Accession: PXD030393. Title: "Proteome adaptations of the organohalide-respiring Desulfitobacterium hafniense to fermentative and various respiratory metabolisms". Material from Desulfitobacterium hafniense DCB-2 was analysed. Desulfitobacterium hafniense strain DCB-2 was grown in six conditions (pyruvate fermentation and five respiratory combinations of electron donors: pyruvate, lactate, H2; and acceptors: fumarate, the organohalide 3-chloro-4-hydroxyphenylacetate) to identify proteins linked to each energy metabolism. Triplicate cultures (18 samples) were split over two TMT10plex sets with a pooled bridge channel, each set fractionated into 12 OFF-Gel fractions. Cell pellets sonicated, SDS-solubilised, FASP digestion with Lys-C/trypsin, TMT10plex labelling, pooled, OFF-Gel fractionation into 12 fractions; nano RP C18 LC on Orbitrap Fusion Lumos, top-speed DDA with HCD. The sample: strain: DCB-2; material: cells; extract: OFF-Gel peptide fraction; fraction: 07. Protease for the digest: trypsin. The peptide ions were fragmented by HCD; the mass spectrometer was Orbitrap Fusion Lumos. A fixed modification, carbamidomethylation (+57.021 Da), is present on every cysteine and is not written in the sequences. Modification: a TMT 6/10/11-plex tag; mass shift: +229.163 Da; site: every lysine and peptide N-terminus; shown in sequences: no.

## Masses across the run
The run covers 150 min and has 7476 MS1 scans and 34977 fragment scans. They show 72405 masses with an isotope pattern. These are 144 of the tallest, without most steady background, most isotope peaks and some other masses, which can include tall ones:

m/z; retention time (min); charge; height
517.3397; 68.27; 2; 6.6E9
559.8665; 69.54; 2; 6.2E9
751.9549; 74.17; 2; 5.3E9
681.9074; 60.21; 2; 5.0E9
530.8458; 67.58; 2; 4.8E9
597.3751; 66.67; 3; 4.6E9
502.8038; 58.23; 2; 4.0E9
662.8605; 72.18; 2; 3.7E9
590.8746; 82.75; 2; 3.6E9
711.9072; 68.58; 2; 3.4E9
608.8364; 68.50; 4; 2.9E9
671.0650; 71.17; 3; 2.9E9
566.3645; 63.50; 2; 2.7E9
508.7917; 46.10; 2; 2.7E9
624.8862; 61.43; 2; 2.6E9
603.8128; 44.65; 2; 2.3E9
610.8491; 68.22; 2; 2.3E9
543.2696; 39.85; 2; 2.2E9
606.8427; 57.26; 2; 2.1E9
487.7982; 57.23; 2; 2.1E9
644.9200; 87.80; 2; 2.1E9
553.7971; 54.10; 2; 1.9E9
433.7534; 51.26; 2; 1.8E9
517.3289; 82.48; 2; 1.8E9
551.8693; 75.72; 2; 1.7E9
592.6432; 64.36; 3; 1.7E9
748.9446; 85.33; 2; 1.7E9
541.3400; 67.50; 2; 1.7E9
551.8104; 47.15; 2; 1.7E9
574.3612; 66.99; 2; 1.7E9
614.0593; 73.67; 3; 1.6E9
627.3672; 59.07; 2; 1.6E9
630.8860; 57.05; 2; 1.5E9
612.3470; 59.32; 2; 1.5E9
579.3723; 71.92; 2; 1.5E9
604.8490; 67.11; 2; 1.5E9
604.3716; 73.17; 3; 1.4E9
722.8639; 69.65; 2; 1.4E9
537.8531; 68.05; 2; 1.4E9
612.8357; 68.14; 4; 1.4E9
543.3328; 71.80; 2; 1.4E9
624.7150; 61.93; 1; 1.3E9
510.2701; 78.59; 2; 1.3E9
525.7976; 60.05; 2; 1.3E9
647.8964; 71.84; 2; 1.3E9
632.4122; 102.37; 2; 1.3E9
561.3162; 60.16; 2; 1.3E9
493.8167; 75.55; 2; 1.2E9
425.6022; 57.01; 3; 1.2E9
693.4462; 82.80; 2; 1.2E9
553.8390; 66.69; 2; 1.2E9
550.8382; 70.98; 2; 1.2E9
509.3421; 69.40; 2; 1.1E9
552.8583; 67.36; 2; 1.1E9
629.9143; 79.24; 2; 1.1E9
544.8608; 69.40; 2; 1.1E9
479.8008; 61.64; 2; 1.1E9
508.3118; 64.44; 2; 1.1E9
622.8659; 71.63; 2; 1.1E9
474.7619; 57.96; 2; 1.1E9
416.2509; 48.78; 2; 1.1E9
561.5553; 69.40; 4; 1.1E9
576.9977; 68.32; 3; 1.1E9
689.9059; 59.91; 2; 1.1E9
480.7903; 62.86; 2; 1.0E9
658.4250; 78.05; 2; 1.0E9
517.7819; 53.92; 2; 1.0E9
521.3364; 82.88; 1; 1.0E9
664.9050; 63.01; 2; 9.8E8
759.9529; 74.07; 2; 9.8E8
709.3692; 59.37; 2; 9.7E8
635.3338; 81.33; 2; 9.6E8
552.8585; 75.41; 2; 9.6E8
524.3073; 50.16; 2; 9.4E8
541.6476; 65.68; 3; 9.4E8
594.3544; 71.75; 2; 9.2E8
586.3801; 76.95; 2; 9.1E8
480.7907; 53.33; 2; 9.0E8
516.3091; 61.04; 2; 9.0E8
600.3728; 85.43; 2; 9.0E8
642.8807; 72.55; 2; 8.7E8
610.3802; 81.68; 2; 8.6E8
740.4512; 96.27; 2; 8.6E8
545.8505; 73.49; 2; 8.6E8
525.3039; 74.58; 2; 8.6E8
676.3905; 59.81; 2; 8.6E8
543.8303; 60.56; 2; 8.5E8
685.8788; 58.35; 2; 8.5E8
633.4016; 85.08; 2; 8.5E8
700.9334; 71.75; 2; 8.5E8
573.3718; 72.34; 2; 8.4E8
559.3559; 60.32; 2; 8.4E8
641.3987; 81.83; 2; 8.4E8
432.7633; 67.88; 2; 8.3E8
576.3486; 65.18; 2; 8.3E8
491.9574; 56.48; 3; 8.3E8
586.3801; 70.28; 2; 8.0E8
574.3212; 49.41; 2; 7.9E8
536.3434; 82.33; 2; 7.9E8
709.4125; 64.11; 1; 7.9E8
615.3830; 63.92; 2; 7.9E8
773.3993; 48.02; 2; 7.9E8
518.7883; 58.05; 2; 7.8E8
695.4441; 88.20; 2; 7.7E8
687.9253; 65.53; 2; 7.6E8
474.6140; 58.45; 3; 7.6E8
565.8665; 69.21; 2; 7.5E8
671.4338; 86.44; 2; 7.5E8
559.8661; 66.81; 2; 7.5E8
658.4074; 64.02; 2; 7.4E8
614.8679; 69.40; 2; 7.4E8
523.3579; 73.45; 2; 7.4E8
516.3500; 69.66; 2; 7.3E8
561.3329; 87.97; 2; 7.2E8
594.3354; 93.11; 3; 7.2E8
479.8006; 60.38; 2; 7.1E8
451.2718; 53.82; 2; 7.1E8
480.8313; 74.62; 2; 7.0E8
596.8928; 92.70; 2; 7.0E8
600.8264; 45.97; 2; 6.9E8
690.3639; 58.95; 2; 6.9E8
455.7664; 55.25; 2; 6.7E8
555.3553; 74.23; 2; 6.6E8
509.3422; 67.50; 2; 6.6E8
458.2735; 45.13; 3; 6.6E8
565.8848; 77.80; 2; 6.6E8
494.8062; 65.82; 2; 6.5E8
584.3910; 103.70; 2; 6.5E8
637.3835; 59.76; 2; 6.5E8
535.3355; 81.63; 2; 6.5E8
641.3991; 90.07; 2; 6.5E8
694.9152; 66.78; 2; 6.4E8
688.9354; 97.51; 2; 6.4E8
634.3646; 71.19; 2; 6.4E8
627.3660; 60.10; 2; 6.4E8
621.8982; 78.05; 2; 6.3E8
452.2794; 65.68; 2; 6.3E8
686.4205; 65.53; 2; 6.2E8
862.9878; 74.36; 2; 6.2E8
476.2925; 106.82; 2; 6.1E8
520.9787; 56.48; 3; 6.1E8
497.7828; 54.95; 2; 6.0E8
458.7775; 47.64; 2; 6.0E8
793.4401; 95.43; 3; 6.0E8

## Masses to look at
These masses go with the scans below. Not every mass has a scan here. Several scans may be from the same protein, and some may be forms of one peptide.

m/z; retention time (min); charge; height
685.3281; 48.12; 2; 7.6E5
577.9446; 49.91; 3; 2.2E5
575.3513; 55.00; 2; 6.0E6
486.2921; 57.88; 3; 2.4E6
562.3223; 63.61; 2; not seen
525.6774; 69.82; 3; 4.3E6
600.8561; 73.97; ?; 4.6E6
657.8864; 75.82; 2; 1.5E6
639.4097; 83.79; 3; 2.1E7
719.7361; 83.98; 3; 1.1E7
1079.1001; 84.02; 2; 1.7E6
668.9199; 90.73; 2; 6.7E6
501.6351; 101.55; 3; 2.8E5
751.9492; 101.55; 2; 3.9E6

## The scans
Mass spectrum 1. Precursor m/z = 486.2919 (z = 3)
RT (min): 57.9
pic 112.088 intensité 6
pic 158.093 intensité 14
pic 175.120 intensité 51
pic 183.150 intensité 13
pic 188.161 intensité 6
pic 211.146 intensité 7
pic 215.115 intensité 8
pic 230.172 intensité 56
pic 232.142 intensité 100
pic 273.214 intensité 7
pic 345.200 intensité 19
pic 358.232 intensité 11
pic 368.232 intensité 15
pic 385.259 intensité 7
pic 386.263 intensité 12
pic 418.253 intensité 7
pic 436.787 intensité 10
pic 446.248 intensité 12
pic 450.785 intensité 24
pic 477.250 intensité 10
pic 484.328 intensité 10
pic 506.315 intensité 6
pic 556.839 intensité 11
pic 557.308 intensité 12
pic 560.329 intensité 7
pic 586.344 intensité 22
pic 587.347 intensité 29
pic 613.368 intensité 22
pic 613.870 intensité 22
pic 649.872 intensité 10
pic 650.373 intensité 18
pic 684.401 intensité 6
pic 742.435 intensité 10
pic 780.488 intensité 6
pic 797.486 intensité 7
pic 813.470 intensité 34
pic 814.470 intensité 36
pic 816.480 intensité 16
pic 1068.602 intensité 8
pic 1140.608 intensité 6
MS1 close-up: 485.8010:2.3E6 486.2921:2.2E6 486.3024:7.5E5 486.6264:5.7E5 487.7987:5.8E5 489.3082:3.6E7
Peak assignments: y1 at 175.12 | y2 at 232.14 | y5 at 557.31 | y7++ at 506.32 | y8++ at 556.84 | b1 at 345.20 | b2 at 446.25 | b4++ at 450.79 | b7++ at 613.37 | y1-NH3 at 158.09 | y2-NH3 at 215.12 | a2 at 418.25 | int. PL-CO at 183.15 | int. PL at 211.15 | int. PKPLD at 780.49 | imm R-NH3 at 112.09 | whole tag at 230.17 | b7++ isotope at 613.87
Best hit: DTPKPLDGR (near certain, 99%)
Protein: DNA-binding protein (Dhaf_3956, B8FSI1)

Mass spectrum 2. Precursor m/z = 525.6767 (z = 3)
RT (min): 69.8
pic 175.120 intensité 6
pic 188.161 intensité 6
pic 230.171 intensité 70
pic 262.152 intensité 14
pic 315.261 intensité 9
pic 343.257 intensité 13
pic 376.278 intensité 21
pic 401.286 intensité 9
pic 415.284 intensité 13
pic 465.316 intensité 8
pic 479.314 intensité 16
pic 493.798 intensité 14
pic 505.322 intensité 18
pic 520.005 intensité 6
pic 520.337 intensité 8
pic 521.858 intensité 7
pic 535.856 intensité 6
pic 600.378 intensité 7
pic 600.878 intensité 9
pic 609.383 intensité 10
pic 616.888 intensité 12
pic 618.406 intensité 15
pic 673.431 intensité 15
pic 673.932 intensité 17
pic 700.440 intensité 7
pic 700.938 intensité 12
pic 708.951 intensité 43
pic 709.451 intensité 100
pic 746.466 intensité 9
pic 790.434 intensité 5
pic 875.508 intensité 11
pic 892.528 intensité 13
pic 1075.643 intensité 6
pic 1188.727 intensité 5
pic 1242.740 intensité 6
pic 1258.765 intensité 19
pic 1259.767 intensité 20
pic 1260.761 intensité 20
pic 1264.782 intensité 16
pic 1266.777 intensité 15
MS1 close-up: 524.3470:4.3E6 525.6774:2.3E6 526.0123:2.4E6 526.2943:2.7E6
Peak assignments: y1 at 376.28 | y2 at 505.32 | y3 at 618.41 | y4 at 746.47 | y5 at 875.51 | y6++ at 616.89 | b1 at 343.26 | b3++ at 415.28 | b4++ at 479.31 | b5++ at 535.86 | b6++ at 600.38 | a1 at 315.26 | precursor-NH3+++ at 520.01 | whole tag at 230.17 | precursor-NH3+++ isotope at 520.34 | b6++ isotope at 600.88
Best hit: LKEQLEK (near certain, 99%)
Protein: Probable D-serine dehydratase (dsdA, Q24WR0)

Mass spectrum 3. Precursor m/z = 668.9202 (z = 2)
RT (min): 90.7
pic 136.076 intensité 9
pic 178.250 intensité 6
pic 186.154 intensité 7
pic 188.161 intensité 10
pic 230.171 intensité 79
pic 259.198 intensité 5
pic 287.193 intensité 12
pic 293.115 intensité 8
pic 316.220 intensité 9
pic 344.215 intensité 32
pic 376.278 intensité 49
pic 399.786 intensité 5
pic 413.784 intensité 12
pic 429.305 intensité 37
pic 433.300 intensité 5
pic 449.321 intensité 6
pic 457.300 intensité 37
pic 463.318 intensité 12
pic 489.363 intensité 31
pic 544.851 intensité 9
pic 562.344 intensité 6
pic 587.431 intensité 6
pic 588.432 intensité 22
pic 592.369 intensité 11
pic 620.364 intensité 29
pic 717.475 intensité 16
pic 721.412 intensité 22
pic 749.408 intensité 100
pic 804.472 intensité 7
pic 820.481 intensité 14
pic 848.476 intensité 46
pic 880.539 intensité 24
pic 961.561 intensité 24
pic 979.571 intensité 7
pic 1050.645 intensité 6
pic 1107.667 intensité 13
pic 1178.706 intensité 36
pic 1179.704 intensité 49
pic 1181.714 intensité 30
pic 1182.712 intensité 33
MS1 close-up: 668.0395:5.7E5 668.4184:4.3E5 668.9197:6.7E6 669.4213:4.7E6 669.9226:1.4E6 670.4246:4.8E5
Peak assignments: y1 at 376.28 | y2 at 489.36 | y3 at 588.43 | y4 at 717.48 | y5 at 880.54 | y7 at 1050.65 | b1 at 287.19 | b2 at 344.22 | b3 at 457.30 | b4 at 620.36 | b5 at 749.41 | b6 at 848.48 | b7 at 961.56 | a1 at 259.20 | a2 at 316.22 | a3 at 429.31 | a4 at 592.37 | a5 at 721.41 | a6 at 820.48 | int. YE at 293.12 | imm Y at 136.08 | whole tag at 230.17
Best hit: GGIYEVLK (near certain, 99%)
Protein: Probable D-serine dehydratase (dsdA, Q24WR0)

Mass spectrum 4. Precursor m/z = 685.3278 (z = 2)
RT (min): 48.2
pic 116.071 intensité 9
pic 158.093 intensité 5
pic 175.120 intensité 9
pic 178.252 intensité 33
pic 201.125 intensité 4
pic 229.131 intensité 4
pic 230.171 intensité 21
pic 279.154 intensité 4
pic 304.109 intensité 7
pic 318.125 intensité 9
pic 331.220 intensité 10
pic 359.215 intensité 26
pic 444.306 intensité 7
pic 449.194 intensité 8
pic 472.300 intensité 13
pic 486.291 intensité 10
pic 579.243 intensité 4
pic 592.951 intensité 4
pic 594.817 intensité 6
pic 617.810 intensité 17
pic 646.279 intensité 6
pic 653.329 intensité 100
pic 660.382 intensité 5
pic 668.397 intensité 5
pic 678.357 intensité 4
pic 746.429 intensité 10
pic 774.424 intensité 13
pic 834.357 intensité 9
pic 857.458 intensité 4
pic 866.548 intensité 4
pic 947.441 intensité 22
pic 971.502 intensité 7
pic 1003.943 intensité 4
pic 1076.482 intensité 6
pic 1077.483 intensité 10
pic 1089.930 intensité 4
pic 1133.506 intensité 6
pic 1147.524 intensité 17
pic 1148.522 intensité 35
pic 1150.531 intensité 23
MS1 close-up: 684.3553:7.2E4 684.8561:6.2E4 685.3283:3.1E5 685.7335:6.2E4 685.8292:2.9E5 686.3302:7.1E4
Peak assignments: y1 at 175.12 | y3 at 449.19 | b1 at 359.22 | b2 at 472.30 | b4 at 660.38 | b5 at 774.42 | y1-NH3 at 158.09 | y2-NH3 at 318.13 | y5-CH4SO at 646.28 | y7-CH4SO at 834.36 | y8-CH4SO at 947.44 | b6-CH4SO at 857.46 | b7-CH4SO at 971.50 | a1 at 331.22 | a2 at 444.31 | a5 at 746.43 | precursor-CH4SO++ at 653.33 | whole tag at 230.17
Best hit: EISTNM[+15.9949]NCR (very likely, 90%)
Protein: PTS lactose transporter subunit IIC (DSY1020, Q24YT3)

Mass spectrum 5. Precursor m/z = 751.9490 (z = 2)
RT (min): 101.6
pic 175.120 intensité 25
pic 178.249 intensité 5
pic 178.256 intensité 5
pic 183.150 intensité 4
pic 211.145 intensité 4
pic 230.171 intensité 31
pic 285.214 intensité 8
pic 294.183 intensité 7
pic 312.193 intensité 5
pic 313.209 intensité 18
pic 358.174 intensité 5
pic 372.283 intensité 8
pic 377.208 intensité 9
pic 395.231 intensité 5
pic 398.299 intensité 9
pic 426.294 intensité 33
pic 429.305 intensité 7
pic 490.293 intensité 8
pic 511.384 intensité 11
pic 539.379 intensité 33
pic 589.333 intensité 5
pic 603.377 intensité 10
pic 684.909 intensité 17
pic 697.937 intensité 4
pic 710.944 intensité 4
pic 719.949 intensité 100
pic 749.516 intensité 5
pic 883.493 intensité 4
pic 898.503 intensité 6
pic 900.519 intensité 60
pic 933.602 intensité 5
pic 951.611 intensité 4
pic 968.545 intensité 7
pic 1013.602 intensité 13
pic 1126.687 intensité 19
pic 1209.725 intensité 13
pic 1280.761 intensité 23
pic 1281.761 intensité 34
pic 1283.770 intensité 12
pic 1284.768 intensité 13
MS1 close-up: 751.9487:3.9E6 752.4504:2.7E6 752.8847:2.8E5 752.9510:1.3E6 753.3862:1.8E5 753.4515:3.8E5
Peak assignments: y1 at 175.12 | y5 at 589.33 | y8 at 900.52 | y9 at 1013.60 | y10 at 1126.69 | b1 at 377.21 | b2 at 490.29 | b3 at 603.38 | y3-NH3 at 358.17 | y8-NH3 at 883.49 | b2-CH4SO at 426.29 | b3-CH4SO at 539.38 | b5-CH4SO at 749.52 | b7-CH4SO at 951.61 | precursor-CH4SO++ at 719.95 | int. PLT-H2O at 294.18 | int. PLT at 312.19 | whole tag at 230.17
Best hit: M[+15.9949]LIPLTTLAER (near certain, 99%)
Protein: Purine operon repressor, PurR (Dhaf_0089, B8FY53)

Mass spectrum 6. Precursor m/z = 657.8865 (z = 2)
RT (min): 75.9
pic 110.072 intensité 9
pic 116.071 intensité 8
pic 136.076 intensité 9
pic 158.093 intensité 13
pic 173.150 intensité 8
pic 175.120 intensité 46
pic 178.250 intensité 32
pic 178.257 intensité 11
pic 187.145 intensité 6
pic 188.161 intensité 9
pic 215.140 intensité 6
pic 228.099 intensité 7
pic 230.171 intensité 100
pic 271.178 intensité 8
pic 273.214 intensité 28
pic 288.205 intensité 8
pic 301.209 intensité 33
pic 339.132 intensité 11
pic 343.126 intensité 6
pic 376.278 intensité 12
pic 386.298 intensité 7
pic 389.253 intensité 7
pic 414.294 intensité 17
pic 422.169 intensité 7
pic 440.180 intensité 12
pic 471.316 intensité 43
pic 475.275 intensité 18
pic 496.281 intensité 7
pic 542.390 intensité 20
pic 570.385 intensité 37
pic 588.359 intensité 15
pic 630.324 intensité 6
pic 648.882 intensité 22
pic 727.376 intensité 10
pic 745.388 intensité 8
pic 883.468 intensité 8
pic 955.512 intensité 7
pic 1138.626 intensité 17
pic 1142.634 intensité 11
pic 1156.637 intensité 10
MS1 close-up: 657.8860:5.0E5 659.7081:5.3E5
Peak assignments: y1 at 175.12 | y2 at 288.21 | y3 at 389.25 | y6 at 745.39 | b1 at 301.21 | b2 at 414.29 | b3 at 471.32 | b4 at 570.39 | y1-NH3 at 158.09 | y2-NH3 at 271.18 | y6-H2O at 727.38 | y8-H2O at 883.47 | a1 at 273.21 | a2 at 386.30 | a4 at 542.39 | precursor-H2O++ at 648.88 | int. TL-CO at 187.15 | int. TL at 215.14 | int. P[+15.9949]N at 228.10 | whole tag at 230.17
Best hit: ALGVP[+15.9949]NETLR (likely, 70%)
Protein: Carboxymuconolactone decarboxylase (Dhaf_3400, B8FPI6), if the peptide is right

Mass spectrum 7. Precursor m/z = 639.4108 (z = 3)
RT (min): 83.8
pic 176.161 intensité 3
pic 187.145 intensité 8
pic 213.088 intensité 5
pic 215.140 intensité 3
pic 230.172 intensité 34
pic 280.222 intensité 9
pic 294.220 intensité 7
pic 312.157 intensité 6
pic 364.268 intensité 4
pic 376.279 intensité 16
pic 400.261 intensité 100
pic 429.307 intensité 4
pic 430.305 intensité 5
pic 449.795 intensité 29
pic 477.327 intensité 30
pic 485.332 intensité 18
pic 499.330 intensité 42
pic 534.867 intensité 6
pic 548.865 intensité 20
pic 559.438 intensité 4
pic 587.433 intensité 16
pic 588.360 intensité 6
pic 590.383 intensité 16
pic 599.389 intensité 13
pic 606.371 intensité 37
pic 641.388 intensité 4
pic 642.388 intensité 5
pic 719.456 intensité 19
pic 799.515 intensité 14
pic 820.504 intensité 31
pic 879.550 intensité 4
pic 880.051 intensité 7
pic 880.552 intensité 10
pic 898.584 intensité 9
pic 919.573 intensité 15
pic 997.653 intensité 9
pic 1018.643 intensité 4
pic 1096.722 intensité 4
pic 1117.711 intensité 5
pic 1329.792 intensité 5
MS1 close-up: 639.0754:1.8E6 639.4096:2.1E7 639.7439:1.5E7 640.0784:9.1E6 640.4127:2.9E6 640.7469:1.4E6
Peak assignments: y1 at 376.28 | y2 at 477.33 | y3 at 606.37 | y4 at 719.46 | y5 at 820.50 | y6 at 919.57 | y7 at 1018.64 | y8 at 1117.71 | y10 at 1329.79 | b1 at 587.43 | b1++ at 294.22 | b3 at 799.52 | b3++ at 400.26 | b4 at 898.58 | b4++ at 449.80 | b5 at 997.65 | b5++ at 499.33 | b6 at 1096.72 | b6++ at 548.87 | b7++ at 599.39 | y3-H2O at 588.36 | b7-H2O++ at 590.38 | a1 at 559.44 | int. TI-CO at 187.15 | int. PD at 213.09 | int. TI at 215.14 | int. PDV at 312.16 | whole tag at 230.17
Best hit: KPDVVVTIETK (near certain, 99%)
Protein: Purine operon repressor, PurR (Dhaf_0089, B8FY53)

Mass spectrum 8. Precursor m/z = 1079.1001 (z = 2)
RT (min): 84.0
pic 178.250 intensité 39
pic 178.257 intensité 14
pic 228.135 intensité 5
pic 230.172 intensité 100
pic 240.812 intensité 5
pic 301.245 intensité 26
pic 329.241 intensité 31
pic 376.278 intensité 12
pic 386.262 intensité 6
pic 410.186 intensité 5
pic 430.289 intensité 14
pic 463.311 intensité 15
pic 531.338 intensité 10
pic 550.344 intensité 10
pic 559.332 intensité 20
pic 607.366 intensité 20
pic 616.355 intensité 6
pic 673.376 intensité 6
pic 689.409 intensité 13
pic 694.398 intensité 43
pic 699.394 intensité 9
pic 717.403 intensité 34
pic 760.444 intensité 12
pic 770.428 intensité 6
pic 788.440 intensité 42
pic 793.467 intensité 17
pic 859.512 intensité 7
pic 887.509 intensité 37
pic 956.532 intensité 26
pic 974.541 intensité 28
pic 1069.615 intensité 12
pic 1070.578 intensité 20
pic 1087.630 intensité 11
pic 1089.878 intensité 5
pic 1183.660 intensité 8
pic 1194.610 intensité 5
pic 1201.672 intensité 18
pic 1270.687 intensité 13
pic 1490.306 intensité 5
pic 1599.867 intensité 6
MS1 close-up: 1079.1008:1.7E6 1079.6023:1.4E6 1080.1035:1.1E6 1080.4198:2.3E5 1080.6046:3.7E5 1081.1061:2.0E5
Peak assignments: y1 at 376.28 | y2 at 463.31 | y3 at 550.34 | y4 at 607.37 | y5 at 694.40 | y6 at 793.47 | y7 at 956.53 | y8 at 1070.58 | y9 at 1183.66 | y10 at 1270.69 | b1 at 329.24 | b2 at 430.29 | b3 at 559.33 | b4 at 616.36 | b5 at 717.40 | b6 at 788.44 | b7 at 887.51 | b8 at 974.54 | b9 at 1087.63 | b10 at 1201.67 | b5-H2O at 699.39 | b6-H2O at 770.43 | b9-H2O at 1069.62 | a1 at 301.25 | a3 at 531.34 | a5 at 689.41 | a6 at 760.44 | a7 at 859.51 | int. IN at 228.14 | whole tag at 230.17
Best hit: VTEGTAVSINYVSGSSK (near certain, 99%)
Protein: Purine operon repressor, PurR (Dhaf_0089, B8FY53)

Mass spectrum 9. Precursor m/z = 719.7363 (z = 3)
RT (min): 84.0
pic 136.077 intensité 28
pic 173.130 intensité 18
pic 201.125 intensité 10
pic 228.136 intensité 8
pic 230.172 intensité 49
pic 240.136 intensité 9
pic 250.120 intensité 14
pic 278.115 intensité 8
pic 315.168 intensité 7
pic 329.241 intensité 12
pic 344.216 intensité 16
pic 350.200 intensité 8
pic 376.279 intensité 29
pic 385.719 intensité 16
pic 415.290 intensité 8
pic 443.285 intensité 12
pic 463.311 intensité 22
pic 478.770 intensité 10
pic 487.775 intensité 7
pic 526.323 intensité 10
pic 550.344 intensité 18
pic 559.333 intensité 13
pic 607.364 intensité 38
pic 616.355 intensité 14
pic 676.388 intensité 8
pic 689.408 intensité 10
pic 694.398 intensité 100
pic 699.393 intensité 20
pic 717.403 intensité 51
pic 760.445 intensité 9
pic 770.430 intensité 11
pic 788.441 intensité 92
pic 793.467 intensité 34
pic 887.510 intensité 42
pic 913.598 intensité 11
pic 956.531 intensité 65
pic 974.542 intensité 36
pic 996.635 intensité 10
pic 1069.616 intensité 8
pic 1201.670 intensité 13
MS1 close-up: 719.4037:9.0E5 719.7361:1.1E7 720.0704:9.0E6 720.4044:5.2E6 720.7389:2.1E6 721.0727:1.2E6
The same neutral mass as scan 8, in a different charge state and at about the same time. The peaks in common include scan 8's b10, y1, y2, y3, y4, y5, y6 and y7.
Peak assignments: y1 at 376.28 | y2 at 463.31 | y3 at 550.34 | y4 at 607.36 | y5 at 694.40 | y6 at 793.47 | y7 at 956.53 | y7++ at 478.77 | b1 at 329.24 | b3 at 559.33 | b4 at 616.36 | b5 at 717.40 | b6 at 788.44 | b7 at 887.51 | b8 at 974.54 | b10 at 1201.67 | y5-H2O at 676.39 | b5-H2O at 699.39 | b6-H2O at 770.43 | b9-H2O at 1069.62 | a5 at 689.41 | a6 at 760.45 | int. SI-CO at 173.13 | int. SI at 201.13 | int. IN at 228.14 | int. NY-CO at 250.12 | int. NY at 278.12 | int. SIN at 315.17 | imm Y at 136.08 | whole tag at 230.17
Best hit: VTEGTAVSINYVSGSSK (near certain, 99%)
Protein: Purine operon repressor, PurR (Dhaf_0089, B8FY53)

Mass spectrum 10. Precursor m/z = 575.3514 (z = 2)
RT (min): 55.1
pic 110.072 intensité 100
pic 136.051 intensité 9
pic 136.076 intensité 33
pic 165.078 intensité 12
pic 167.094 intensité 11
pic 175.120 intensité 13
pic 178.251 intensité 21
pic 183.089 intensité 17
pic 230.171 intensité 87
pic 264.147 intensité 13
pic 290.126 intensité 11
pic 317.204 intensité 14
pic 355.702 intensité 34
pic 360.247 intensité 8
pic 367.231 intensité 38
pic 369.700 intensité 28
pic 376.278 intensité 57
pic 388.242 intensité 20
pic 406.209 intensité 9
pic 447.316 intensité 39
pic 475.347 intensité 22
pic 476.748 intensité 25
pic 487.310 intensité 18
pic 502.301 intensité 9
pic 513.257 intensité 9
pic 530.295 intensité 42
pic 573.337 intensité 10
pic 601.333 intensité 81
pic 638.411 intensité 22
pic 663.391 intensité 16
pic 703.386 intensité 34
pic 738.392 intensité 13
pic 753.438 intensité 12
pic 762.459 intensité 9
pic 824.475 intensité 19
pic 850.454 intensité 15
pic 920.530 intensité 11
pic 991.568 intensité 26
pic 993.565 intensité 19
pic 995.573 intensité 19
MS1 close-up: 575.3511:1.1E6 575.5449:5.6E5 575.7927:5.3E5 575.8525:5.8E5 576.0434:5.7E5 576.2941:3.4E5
Peak assignments: y1 at 376.28 | y2 at 447.32 | y4 at 663.39 | y5 at 762.46 | b1 at 317.20 | b2 at 388.24 | b3 at 487.31 | b5 at 703.39 | a2 at 360.25 | whole tag at 230.17
Best hit: SAVTDAK (near certain, 99%)
Protein: Carboxymuconolactone decarboxylase (Dhaf_3400, B8FPI6)

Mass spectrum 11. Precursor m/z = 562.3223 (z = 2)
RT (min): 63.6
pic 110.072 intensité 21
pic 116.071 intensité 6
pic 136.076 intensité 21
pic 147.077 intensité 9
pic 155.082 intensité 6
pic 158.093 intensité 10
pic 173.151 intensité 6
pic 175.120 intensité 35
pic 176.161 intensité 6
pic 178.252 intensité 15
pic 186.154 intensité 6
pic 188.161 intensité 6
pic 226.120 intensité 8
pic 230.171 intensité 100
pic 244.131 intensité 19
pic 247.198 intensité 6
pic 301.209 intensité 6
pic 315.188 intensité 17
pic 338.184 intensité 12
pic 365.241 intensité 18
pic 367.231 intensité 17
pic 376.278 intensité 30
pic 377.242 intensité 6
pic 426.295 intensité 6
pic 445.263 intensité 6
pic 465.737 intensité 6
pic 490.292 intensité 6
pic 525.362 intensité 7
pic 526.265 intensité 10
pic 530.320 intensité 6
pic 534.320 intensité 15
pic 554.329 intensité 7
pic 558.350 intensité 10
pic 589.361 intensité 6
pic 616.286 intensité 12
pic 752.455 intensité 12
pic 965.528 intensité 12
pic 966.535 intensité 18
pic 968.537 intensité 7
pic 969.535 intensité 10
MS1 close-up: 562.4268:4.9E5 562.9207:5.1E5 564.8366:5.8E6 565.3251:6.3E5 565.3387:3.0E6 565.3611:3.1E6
Peak assignments: y1 at 175.12 | y2 at 338.18 | b3 at 445.26 | b4 at 558.35 | y1-NH3 at 158.09 | imm Y at 136.08 | whole tag at 230.17
Best hit: SAGIVEYR (very likely, 95%)
Protein: Transcriptional regulator, ArsR family (Dhaf_1506, B8FP33)

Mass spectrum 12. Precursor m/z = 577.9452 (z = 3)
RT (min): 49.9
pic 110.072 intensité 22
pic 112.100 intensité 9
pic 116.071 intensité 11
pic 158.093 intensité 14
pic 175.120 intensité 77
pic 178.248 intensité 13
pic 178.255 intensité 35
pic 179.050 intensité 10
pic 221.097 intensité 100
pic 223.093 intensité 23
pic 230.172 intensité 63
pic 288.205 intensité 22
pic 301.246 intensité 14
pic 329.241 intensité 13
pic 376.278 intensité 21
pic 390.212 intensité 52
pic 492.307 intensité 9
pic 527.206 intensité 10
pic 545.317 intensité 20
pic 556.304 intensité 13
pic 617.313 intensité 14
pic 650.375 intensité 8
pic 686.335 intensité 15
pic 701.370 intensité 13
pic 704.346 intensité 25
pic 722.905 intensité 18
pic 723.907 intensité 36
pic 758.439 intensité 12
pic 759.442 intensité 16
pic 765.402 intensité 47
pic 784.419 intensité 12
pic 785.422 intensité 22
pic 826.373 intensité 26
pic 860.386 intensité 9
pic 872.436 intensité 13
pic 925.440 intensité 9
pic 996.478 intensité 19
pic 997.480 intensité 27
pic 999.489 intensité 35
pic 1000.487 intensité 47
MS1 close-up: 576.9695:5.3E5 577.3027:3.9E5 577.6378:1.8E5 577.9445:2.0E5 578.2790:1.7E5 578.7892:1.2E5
Peak assignments: y1 at 179.05 | y5 at 527.21 | y8 at 860.39 | b4 at 617.31 | b5 at 704.35 | b7 at 872.44 | b5-H2O at 686.34 | imm H at 110.07 | whole tag at 230.17
Best hit: QDGSSPAPHVHGPGC (likely, 65%)
Protein: Carboxymuconolactone decarboxylase (Dhaf_3400, B8FPI6), if the peptide is right

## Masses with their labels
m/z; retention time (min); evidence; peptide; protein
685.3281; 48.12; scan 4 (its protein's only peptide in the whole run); EISTNM[+15.9949]NCR; PTS lactose transporter subunit IIC (Q24YT3) (rests on one peptide)
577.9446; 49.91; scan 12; QDGSSPAPHVHGPGC (uncertain); Carboxymuconolactone decarboxylase (B8FPI6), if the peptide is right
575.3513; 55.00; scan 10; SAVTDAK; Carboxymuconolactone decarboxylase (B8FPI6)
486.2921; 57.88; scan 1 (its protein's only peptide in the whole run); DTPKPLDGR; DNA-binding protein (B8FSI1) (rests on one peptide)
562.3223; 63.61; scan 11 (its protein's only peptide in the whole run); SAGIVEYR; Transcriptional regulator, ArsR family (B8FP33) (rests on one peptide)
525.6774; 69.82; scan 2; LKEQLEK; dsdA
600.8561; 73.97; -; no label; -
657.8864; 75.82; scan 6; ALGVP[+15.9949]NETLR (uncertain); Carboxymuconolactone decarboxylase (B8FPI6), if the peptide is right
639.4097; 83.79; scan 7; KPDVVVTIETK; Purine operon repressor, PurR (B8FY53)
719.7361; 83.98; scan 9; VTEGTAVSINYVSGSSK; Purine operon repressor, PurR (B8FY53)
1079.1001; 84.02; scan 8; VTEGTAVSINYVSGSSK; Purine operon repressor, PurR (B8FY53)
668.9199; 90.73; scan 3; GGIYEVLK; dsdA
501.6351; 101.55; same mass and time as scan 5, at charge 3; M[+15.9949]LIPLTTLAER; Purine operon repressor, PurR (B8FY53)
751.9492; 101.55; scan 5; M[+15.9949]LIPLTTLAER; Purine operon repressor, PurR (B8FY53)

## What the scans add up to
- Scans 2 and 3: 2 peptides of Probable D-serine dehydratase (dsdA, Q24WR0). These scans cover residues 121-128 and 255-261 of its 444 residues.
- Scans 5, 7, 8 and 9: 3 peptides of Purine operon repressor, PurR (Dhaf_0089, B8FY53). These scans cover residues 23-33, 131-141 and 166-182 of its 278 residues.